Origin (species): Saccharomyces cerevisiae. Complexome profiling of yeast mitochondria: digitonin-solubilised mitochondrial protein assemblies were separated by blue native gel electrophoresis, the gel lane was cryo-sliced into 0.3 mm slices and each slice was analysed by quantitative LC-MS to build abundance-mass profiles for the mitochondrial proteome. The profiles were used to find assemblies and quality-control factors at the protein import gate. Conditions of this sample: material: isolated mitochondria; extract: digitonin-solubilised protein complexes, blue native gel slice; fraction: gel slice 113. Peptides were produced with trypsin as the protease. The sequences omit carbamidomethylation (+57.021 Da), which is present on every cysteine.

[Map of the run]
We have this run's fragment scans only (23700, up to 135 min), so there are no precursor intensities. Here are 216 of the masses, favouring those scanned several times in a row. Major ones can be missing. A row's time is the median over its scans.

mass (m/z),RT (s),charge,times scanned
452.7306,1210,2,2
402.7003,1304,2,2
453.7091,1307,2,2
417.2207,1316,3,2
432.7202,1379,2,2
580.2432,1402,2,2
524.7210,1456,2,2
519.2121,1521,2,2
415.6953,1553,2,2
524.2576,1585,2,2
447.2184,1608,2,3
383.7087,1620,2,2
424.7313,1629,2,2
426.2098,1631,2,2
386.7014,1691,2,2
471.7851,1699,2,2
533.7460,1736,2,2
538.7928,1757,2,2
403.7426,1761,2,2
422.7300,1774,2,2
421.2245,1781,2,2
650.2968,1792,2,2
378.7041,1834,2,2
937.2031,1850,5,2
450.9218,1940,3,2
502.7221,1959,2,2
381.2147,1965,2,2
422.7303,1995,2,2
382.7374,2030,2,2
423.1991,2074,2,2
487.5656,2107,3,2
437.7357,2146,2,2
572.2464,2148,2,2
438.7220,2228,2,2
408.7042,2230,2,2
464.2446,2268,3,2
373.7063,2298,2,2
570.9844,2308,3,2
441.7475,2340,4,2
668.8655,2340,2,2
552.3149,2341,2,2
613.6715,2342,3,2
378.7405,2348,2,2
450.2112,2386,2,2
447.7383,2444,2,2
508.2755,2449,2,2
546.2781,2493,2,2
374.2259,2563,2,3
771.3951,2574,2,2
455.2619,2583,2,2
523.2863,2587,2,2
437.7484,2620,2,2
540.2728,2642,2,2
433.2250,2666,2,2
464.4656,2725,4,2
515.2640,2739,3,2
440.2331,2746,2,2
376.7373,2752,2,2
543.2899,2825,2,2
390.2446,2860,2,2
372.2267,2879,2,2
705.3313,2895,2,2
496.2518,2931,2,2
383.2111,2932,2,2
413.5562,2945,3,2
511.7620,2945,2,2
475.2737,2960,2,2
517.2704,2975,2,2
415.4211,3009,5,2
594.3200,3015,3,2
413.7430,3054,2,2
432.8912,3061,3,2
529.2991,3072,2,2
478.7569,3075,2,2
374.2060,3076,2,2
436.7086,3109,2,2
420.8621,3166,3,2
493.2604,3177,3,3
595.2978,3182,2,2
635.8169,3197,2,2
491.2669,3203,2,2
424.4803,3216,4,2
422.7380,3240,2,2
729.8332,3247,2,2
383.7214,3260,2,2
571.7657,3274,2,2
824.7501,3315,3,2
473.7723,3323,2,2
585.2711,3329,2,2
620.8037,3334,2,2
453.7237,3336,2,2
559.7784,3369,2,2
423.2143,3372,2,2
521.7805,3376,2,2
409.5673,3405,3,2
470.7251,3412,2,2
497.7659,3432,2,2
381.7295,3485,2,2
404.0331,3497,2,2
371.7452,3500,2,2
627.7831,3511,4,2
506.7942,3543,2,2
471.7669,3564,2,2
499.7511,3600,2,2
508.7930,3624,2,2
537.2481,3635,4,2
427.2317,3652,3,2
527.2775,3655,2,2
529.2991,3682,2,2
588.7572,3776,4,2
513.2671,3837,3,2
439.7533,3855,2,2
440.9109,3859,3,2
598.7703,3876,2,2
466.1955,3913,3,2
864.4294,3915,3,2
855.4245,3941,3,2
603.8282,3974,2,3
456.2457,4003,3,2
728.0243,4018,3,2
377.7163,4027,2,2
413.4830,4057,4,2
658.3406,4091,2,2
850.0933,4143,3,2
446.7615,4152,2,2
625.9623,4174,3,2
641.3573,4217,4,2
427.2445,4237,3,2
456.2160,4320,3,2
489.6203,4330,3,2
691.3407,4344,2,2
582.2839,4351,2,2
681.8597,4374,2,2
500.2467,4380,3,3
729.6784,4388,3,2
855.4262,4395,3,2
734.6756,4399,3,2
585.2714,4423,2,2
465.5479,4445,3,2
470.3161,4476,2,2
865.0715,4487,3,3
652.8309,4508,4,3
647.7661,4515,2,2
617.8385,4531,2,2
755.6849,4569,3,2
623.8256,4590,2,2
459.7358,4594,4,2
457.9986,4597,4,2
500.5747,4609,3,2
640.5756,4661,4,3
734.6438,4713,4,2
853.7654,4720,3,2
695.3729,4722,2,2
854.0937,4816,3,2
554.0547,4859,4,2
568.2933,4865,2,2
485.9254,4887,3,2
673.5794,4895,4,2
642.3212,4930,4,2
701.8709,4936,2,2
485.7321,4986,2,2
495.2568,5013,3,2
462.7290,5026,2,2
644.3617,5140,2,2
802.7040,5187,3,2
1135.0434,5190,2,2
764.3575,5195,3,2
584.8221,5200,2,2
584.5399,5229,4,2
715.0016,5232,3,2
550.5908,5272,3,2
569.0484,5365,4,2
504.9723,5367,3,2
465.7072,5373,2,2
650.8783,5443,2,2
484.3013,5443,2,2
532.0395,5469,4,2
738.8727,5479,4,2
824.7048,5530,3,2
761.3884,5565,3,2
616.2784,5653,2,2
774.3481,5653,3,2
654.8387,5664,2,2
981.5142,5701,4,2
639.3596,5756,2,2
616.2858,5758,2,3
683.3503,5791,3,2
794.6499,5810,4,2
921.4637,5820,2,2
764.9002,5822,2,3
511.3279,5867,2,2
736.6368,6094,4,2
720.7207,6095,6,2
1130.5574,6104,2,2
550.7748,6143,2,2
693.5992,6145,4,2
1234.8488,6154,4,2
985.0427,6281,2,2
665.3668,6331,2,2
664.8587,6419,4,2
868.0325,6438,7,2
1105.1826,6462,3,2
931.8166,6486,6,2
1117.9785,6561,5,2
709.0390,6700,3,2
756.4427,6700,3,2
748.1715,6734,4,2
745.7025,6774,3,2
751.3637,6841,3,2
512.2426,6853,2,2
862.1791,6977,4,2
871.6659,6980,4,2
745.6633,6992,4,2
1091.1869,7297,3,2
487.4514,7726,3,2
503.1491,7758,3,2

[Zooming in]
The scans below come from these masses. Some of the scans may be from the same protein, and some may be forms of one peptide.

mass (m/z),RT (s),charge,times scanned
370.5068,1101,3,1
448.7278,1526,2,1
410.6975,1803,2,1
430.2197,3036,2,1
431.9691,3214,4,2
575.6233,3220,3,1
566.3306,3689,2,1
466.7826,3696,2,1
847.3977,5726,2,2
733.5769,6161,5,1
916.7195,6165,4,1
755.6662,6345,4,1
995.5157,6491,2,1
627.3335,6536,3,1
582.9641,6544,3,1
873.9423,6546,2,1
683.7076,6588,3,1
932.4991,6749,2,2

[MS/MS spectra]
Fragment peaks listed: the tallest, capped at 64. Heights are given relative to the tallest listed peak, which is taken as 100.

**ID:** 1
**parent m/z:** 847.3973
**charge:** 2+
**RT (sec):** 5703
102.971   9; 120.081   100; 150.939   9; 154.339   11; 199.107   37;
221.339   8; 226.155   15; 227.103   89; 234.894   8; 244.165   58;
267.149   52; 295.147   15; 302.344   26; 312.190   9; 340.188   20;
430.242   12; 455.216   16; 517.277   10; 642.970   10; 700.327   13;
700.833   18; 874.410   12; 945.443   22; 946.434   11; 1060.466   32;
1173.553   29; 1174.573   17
Rank 1: FFPEIDANQDSWPK
Posterior probability: 99%
Explained peaks: 120.081 (imm F), 199.107 (PE-CO internal), 226.155 (y(2)-H2O), 227.103 (PE internal), 244.165 (y(2)), 267.149 (a(2)), 295.147 (b(2)), 340.188 (PEI internal), 430.242 (y(3)), 455.216 (PEID internal), 517.277 (y(4)), 700.327 (y(12)++), 700.833 (y(12)++ M+1), 874.410 (y(7)), 945.443 (y(8)), 1060.466 (y(9)), 1173.553 (y(10))

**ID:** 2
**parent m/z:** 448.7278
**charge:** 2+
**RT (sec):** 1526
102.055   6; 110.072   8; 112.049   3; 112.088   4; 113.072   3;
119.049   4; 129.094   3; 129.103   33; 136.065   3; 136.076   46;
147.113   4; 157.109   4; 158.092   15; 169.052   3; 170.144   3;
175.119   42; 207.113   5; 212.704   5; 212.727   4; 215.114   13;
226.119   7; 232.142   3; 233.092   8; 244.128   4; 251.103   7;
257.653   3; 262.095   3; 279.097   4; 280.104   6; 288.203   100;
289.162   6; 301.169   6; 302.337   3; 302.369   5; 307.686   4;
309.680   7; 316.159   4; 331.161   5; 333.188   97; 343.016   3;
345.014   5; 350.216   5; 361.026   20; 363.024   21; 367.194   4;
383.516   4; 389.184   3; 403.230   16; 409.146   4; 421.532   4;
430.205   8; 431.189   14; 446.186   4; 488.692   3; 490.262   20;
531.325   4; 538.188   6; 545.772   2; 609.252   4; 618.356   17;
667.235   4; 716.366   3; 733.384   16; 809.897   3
Rank 1: YDKSDIR
Posterior probability: 99%
Explained peaks: 112.088 (imm R-NH3), 136.076 (imm Y), 157.109 (y(1)-H2O), 158.092 (y(1)-NH3), 175.119 (y(1)), 244.128 (DK internal), 251.103 (a(2)), 279.097 (b(2)), 288.203 (y(2)), 301.169 (y(5)-NH3++), 309.680 (y(5)++), 331.161 (DKS internal), 367.194 (y(6)++), 389.184 (b(3)-H2O), 403.230 (y(3)), 446.186 (DKSD internal), 490.262 (y(4)), 609.252 (b(5)), 618.356 (y(5)), 733.384 (y(6))

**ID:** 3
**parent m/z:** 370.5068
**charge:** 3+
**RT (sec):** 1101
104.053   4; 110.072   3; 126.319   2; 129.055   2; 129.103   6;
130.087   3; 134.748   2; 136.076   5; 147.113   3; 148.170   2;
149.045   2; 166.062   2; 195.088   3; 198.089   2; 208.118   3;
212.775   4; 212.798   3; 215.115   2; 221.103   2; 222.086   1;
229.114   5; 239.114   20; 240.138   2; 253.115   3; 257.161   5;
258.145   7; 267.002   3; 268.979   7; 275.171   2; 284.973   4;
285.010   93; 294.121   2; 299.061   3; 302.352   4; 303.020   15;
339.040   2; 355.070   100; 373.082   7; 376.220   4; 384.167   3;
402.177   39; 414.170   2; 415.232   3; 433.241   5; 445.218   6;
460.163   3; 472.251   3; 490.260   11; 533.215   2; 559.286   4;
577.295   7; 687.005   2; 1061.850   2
Rank 1: THYMSGGTQK
Posterior probability: 99%
Explained peaks: 104.053 (imm M), 110.072 (imm H), 129.103 (y(1)-H2O), 130.087 (y(1)-NH3), 136.076 (imm Y), 147.113 (y(1)), 208.118 (y(4)-H2O++), 221.103 (b(2)-H2O), 239.114 (b(2)), 257.161 (y(2)-H2O), 258.145 (y(2)-NH3), 275.171 (y(2)), 376.220 (y(3)), 384.167 (b(3)-H2O), 402.177 (b(3)), 415.232 (y(4)-H2O), 433.241 (y(4)), 472.251 (y(5)-H2O), 490.260 (y(5)), 533.215 (b(4)), 559.286 (y(6)-H2O), 577.295 (y(6))

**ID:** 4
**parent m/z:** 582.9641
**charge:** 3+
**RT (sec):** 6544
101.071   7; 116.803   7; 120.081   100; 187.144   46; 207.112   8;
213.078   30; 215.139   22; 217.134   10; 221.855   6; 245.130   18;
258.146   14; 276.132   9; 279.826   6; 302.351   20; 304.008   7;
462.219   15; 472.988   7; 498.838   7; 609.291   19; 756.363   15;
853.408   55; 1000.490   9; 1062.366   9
Rank 1: TLLSGFQFPFFGEEK
Posterior probability: 90%
Explained peaks: 101.071 (imm Q), 120.081 (imm F), 187.144 (a(2)), 215.139 (b(2)), 217.134 (FP-CO internal), 245.130 (FP internal), 258.146 (y(2)-H2O), 462.219 (y(4)), 609.291 (y(5)), 756.363 (y(6)), 853.408 (y(7)), 1000.490 (y(8))

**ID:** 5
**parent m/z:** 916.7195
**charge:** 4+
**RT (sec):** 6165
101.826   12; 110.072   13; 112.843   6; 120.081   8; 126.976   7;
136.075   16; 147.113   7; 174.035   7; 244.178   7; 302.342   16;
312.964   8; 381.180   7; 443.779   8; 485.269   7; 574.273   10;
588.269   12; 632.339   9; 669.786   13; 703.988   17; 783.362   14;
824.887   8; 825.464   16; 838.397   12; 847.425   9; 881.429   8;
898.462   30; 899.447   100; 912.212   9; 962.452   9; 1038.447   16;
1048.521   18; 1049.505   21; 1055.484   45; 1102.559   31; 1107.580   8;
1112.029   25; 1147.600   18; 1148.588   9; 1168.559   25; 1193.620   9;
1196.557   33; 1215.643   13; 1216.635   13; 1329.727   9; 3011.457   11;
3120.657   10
Rank 1: DTHADRLNDHYLNTLQSDLLLINYSHNAAVVK
Posterior probability: 90%
Explained peaks: 110.072 (imm H), 136.075 (imm Y), 147.113 (y(1)), 588.269 (b(10)++), 669.786 (b(11)++), 703.988 (b(18)+++), 783.362 (b(13)++), 824.887 (b(14)-H2O++), 825.464 (y(8)), 881.429 (b(15)-H2O++), 912.212 (precursor-H2O++++), 1038.447 (b(9)), 1055.484 (b(18)++), 1102.559 (y(10)), 1112.029 (b(19)++), 1168.559 (b(20)++), 1215.643 (y(11))
Further peaks fit a co-eluting peptide: IIEEHDTPLVQYIFSDSQTEINR, 3+, precursor 916.46. Ions: 632.339 (y(5)), 838.397 (b(7)), 847.425 (y(7)), 962.452 (y(8)), 1147.600 (b(10)), 1196.557 (y(10))

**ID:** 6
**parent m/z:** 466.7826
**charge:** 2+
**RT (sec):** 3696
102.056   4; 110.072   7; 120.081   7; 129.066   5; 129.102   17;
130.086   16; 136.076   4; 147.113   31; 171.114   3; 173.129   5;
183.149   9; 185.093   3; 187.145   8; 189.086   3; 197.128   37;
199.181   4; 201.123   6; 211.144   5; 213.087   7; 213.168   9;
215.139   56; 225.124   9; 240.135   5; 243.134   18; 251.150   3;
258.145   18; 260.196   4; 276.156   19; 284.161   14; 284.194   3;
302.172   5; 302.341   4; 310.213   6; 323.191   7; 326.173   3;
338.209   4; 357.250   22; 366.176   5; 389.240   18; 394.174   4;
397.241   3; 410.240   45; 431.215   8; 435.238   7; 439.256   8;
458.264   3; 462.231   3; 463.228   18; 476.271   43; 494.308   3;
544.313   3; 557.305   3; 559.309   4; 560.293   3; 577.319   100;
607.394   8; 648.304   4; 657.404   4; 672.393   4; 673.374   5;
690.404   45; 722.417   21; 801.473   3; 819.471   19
Rank 1: LPDIHPIK
Posterior probability: 99%
Explained peaks: 110.072 (imm H), 129.102 (y(1)-H2O), 130.086 (y(1)-NH3), 147.113 (y(1)), 183.149 (a(2)), 211.144 (b(2)), 260.196 (y(2)), 326.173 (b(3)), 357.250 (y(3)), 366.176 (DIH internal), 410.240 (y(7)++), 439.256 (b(4)), 458.264 (precursor-NH3++), 463.228 (PDIH internal), 494.308 (y(4)), 607.394 (y(5)), 673.374 (b(6)), 722.417 (y(6)), 819.471 (y(7))

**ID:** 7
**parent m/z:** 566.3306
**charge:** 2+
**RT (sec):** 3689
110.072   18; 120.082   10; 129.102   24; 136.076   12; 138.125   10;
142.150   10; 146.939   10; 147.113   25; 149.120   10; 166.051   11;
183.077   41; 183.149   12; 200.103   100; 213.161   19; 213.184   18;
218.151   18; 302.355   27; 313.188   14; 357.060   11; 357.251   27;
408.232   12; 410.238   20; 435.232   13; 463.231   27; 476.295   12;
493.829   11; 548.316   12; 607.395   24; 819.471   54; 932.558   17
Compared with scan 6, this peptide measures about 199.10 Da heavier. Shared peaks include that scan's y(1), y(3), y(5) and y(7). Shifted by that mass: scan 6's b(2) to 410.238 (b(4) here).
Rank 1: AQLPDIHPIK
Posterior probability: 99%
Explained peaks: 110.072 (imm H), 129.102 (y(1)-H2O), 147.113 (y(1)), 183.077 (b(2)-NH3), 200.103 (b(2)), 313.188 (b(3)), 357.251 (y(3)), 410.238 (b(4)), 463.231 (PDIH internal), 607.395 (y(5)), 819.471 (y(7)), 932.558 (y(8))

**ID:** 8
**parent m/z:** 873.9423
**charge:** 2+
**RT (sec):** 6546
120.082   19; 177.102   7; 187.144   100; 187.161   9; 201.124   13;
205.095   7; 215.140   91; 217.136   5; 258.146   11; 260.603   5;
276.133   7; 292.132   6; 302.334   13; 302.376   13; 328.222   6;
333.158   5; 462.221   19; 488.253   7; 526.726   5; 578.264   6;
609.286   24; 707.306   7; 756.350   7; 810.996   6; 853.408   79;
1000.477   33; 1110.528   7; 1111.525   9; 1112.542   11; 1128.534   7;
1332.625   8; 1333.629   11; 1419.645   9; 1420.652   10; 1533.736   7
Same neutral mass as scan 4, at another charge and at about the same time. Shared peaks include scan 4's b(2), y(4), y(5), y(6), y(7) and y(8).
Rank 1: TLLSGFQFPFFGEEK
Posterior probability: 99%
Explained peaks: 120.082 (imm F), 177.102 (GF-CO internal), 187.144 (a(2)), 201.124 (LS internal), 205.095 (GF internal), 215.140 (b(2)), 258.146 (y(2)-H2O), 276.133 (FQ internal), 328.222 (b(3)), 333.158 (GFQ internal), 462.221 (y(4)), 578.264 (PFFGE internal), 609.286 (y(5)), 707.306 (PFFGEE internal), 756.350 (y(6)), 853.408 (y(7)), 1000.477 (y(8)), 1110.528 (y(9)-H2O), 1111.525 (y(9)-H2O M+1), 1128.534 (y(9)), 1332.625 (y(11)), 1333.629 (y(11) M+1), 1419.645 (y(12)), 1420.652 (y(12) M+1)

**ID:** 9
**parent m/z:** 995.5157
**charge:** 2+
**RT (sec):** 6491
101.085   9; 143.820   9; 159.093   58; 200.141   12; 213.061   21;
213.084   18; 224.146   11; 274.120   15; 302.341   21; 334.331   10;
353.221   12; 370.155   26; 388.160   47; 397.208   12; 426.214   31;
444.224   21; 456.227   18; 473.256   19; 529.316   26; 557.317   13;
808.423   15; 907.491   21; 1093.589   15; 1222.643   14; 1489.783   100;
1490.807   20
Rank 1: WSNIPGLESVVINCFVR
Posterior probability: 90%
Explained peaks: 159.093 (imm W), 274.120 (b(2)), 370.155 (b(3)-H2O), 388.160 (b(3)), 397.208 (PGLE internal), 808.423 (y(6)), 907.491 (y(7)), 1093.589 (y(9)), 1222.643 (y(10)), 1489.783 (y(13))

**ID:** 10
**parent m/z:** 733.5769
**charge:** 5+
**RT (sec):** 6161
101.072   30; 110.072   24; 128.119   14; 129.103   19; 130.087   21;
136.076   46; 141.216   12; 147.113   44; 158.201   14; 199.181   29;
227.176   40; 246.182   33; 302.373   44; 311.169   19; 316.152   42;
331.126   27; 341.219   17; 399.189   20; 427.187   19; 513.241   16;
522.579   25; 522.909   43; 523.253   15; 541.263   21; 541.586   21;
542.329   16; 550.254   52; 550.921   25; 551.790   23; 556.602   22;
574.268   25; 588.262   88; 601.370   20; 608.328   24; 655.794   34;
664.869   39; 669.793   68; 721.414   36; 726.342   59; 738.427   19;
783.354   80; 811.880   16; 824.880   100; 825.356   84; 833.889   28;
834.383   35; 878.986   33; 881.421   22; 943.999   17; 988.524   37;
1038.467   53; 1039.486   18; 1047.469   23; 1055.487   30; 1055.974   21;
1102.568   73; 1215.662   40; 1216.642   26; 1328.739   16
Same neutral mass as scan 5, in a different charge state and at about the same time. The peaks in common include scan 5's b(9), b(10)++, b(11)++, b(13)++, b(18)++, y(1), y(10) and y(11).
Rank 1: DTHADRLNDHYLNTLQSDLLLINYSHNAAVVK
Posterior probability: 99%
Explained peaks: 101.072 (imm Q), 110.072 (imm H), 129.103 (y(1)-H2O), 130.087 (y(1)-NH3), 136.076 (imm Y), 147.113 (y(1)), 199.181 (LL-CO internal), 227.176 (LL internal), 246.182 (y(2)), 316.152 (SDL internal), 331.126 (QSD internal), 341.219 (LIN internal), 522.579 (b(13)+++), 522.909 (b(13)+++ M+1), 551.790 (y(10)++), 588.262 (b(10)++), 601.370 (y(6)), 608.328 (y(11)++), 664.869 (y(12)++), 669.793 (b(11)++), 721.414 (y(13)++), 726.342 (b(12)++), 738.427 (y(7)), 783.354 (b(13)++), 824.880 (b(14)-H2O++), 833.889 (b(14)++), 878.986 (y(16)++), 881.421 (b(15)-H2O++), 988.524 (y(9)), 1038.467 (b(9)), 1055.487 (b(18)++), 1102.568 (y(10)), 1215.662 (y(11)), 1328.739 (y(12))

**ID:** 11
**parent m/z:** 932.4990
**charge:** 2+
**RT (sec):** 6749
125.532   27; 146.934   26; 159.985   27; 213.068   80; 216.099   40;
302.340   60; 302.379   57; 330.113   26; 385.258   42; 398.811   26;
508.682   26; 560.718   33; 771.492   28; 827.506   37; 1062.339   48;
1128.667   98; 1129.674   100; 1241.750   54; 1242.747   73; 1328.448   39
Rank 1: EMSQFLSTLTEIVLPR
Posterior probability: 90%
Explained peaks: 330.113 (b(3)-H2O), 385.258 (y(3)), 827.506 (y(7)), 1128.667 (y(10)), 1129.674 (y(10) M+1), 1241.750 (y(11)), 1242.747 (y(11) M+1)

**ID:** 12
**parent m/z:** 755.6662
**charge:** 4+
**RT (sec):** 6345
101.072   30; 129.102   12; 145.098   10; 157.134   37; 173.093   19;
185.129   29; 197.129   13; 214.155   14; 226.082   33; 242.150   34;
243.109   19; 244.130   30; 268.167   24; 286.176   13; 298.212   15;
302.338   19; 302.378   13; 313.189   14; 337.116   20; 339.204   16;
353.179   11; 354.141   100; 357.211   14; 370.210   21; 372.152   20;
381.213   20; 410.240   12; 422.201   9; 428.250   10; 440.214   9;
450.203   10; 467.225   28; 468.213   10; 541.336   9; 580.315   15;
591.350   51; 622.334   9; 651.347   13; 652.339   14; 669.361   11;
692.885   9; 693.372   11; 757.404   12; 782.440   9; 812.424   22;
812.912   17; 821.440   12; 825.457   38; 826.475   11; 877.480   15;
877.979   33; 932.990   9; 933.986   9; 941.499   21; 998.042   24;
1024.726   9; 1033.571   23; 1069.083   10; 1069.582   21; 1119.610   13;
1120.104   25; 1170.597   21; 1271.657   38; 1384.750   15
Rank 1: ENQLLAITAALQLQQITGCKPHPIFSK
Posterior probability: 99%
Explained peaks: 101.072 (imm Q), 129.102 (y(1)-H2O), 145.098 (TA-CO internal), 157.134 (LA-CO internal), 173.093 (TA internal), 185.129 (LA internal), 214.155 (QL-CO internal), 226.082 (b(2)-H2O), 242.150 (QL internal), 243.109 (NQ internal), 244.130 (TAA internal), 268.167 (AIT-H2O internal), 286.176 (AIT internal), 298.212 (LLA internal), 313.189 (ALQ internal), 354.141 (b(3)-H2O), 357.211 (AITA internal), 370.210 (QLQ internal), 372.152 (b(3)), 381.213 (y(3)), 467.225 (b(4)-H2O), 468.213 (b(4)-NH3), 580.315 (b(5)-H2O), 591.350 (y(5)), 651.347 (b(6)-H2O), 652.339 (b(6)-NH3), 669.361 (b(6)), 692.885 (y(12)++), 782.440 (b(7)), 812.424 (y(14)-NH3++), 825.457 (y(7)), 877.480 (y(15)++), 932.990 (y(16)-NH3++), 941.499 (y(16)++), 998.042 (y(17)++), 1033.571 (y(18)++), 1069.083 (y(19)++), 1069.582 (y(19)++ M+1), 1119.610 (y(20)++), 1120.104 (y(20)++ M+1), 1170.597 (y(10)), 1271.657 (y(11)), 1384.750 (y(12))

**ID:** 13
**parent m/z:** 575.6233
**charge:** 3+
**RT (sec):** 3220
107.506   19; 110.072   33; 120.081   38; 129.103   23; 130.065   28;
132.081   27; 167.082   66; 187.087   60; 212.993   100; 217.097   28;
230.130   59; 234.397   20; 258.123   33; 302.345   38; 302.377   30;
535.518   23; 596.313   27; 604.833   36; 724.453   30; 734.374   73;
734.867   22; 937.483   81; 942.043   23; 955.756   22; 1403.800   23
Rank 1: AWSGDSPYHLNRPPK
Posterior probability: 60%
Not ruled out: something unlisted 40%
Explained peaks: 110.072 (imm H), 129.103 (y(1)-H2O), 230.130 (a(2)), 258.123 (b(2)), 596.313 (y(10)-NH3++), 604.833 (y(10)++), 724.453 (y(6)), 734.374 (y(13)++)

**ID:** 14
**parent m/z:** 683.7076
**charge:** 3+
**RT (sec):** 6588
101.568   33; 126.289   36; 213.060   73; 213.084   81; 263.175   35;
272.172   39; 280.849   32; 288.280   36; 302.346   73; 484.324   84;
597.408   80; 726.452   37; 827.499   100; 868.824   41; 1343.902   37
Rank 1: GKEMSQFLSTLTEIVLPR
Posterior probability: 90%
Explained peaks: 272.172 (y(2)), 484.324 (y(4)), 597.408 (y(5)), 726.452 (y(6)), 827.499 (y(7))

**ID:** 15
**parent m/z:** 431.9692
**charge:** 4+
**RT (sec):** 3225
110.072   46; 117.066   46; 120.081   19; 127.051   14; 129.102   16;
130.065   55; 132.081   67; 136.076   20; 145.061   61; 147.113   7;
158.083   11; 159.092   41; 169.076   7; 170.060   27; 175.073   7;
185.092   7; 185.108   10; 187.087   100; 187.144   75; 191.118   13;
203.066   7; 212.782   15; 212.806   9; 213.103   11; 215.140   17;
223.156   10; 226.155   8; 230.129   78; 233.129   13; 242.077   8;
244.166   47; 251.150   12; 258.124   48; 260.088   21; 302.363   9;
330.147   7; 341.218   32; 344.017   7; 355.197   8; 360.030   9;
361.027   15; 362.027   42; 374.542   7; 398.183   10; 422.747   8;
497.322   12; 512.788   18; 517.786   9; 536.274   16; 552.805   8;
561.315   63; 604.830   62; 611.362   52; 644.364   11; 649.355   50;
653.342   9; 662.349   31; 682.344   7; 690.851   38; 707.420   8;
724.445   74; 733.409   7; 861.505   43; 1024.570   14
Rank 1: AWSGDSPYHLNRPPK
Posterior probability: 99%
Explained peaks: 110.072 (imm H), 117.066 (SG-CO internal), 127.051 (SG-H2O internal), 129.102 (y(1)-H2O), 136.076 (imm Y), 145.061 (SG internal), 147.113 (y(1)), 159.092 (imm W), 175.073 (DS-CO internal), 185.092 (SP internal), 203.066 (DS internal), 223.156 (HL-CO internal), 226.155 (y(2)-H2O), 230.129 (a(2)), 242.077 (SGD-H2O internal), 244.166 (y(2)), 251.150 (HL internal), 258.124 (b(2)), 260.088 (SGD internal), 341.218 (y(3)), 374.542 (y(9)+++), 398.183 (PYH internal), 422.747 (y(7)-NH3++), 497.322 (y(4)), 512.788 (y(8)++), 552.805 (y(9)-NH3++), 561.315 (y(9)++), 604.830 (y(10)++), 611.362 (y(5)), 653.342 (y(11)-H2O++), 662.349 (y(11)++), 682.344 (y(12)-NH3++), 690.851 (y(12)++), 707.420 (y(6)-NH3), 724.445 (y(6)), 861.505 (y(7)), 1024.570 (y(8))

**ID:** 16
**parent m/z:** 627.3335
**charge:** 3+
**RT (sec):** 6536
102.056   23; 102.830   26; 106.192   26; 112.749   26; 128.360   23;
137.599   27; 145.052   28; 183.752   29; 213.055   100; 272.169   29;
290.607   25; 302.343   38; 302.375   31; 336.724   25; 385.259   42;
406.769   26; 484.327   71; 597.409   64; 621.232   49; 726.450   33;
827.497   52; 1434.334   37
Compared with scan 14, this peptide measures about 169.12 Da lighter. The peaks in common include scan 14's y(2), y(4), y(5), y(6) and y(7).
Rank 1: EM(ox)SQFLSTLTEIVLPR
Posterior probability: 90%
Explained peaks: 102.056 (a(1)), 272.169 (y(2)), 385.259 (y(3)), 484.327 (y(4)), 597.409 (y(5)), 621.232 (b(5)-H2O), 726.450 (y(6)), 827.497 (y(7))

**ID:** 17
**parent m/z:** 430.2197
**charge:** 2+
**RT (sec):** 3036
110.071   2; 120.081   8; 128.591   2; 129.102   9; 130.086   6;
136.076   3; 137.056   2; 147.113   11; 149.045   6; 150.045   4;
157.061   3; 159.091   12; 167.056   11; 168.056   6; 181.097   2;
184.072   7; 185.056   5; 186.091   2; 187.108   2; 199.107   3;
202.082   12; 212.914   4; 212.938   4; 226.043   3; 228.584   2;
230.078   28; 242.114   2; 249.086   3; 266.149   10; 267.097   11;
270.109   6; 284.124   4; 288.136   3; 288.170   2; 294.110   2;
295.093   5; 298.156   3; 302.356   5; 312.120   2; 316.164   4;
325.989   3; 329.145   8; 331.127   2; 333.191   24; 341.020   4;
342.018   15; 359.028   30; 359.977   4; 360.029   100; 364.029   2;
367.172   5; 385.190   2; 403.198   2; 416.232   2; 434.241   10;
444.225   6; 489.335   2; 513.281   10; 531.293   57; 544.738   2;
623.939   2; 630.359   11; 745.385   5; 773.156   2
Rank 1: NDVPTWK
Posterior probability: 99%
Explained peaks: 129.102 (y(1)-H2O), 130.086 (y(1)-NH3), 147.113 (y(1)), 159.091 (imm W), 202.082 (a(2)), 230.078 (b(2)), 266.149 (y(4)++), 312.120 (b(3)-NH3), 316.164 (y(2)-NH3), 329.145 (b(3)), 333.191 (y(2)), 416.232 (y(3)-H2O), 434.241 (y(3)), 513.281 (y(4)-H2O), 531.293 (y(4)), 630.359 (y(5)), 745.385 (y(6))

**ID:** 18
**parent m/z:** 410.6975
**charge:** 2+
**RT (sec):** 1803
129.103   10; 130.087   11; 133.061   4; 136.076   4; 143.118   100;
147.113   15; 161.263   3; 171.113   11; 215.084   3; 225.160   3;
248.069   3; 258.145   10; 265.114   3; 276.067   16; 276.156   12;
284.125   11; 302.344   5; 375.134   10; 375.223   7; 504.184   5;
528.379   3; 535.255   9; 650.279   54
Rank 1: GIDCVEK
Posterior probability: 99%
Explained peaks: 129.103 (y(1)-H2O), 130.087 (y(1)-NH3), 143.118 (a(2)), 147.113 (y(1)), 171.113 (b(2)), 248.069 (DC-CO internal), 258.145 (a(3)), 276.067 (DC internal), 276.156 (y(2)), 375.134 (DCV internal), 375.223 (y(3)), 535.255 (y(4)), 650.279 (y(5))

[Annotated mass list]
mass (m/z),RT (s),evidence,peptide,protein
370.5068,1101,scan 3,THYMSGGTQK,PDB1
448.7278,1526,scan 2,YDKSDIR,MRPL7
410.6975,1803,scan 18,GIDCVEK,MIA40
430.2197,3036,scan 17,NDVPTWK,MRPL7
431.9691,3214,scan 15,AWSGDSPYHLNRPPK,MRPL7
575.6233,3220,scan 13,AWSGDSPYHLNRPPK (uncertain),"MRPL7, if the peptide is right"
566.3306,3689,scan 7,AQLPDIHPIK,MRPL7
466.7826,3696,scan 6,LPDIHPIK,MRPL7
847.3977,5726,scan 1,FFPEIDANQDSWPK,MRPL7
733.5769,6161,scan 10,DTHADRLNDHYLNTLQSDLLLINYSHNAAVVK,MRPL7
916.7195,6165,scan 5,DTHADRLNDHYLNTLQSDLLLINYSHNAAVVK,MRPL7
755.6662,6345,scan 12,ENQLLAITAALQLQQITGCKPHPIFSK,MRPL7
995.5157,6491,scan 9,WSNIPGLESVVINCFVR,MRPL7
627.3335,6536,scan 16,EM(ox)SQFLSTLTEIVLPR,MRPL7
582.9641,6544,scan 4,TLLSGFQFPFFGEEK,MRPL7
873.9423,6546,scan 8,TLLSGFQFPFFGEEK,MRPL7
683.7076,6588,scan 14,GKEMSQFLSTLTEIVLPR,MRPL7
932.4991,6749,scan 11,EMSQFLSTLTEIVLPR,MRPL7

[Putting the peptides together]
- Scans 1, 2, 4, 5, 6, 7, 8, 9, 10, 11, 12, 14, 15, 16 and 17: 12 peptides of Large ribosomal subunit protein uL5m (MRPL7, P36519). These scans cover residues 49-55, 63-94, 100-114, 121-147, 151-184, 199-216, 245-258 and 278-292 of its 292 residues. Scan 13 may belong here too.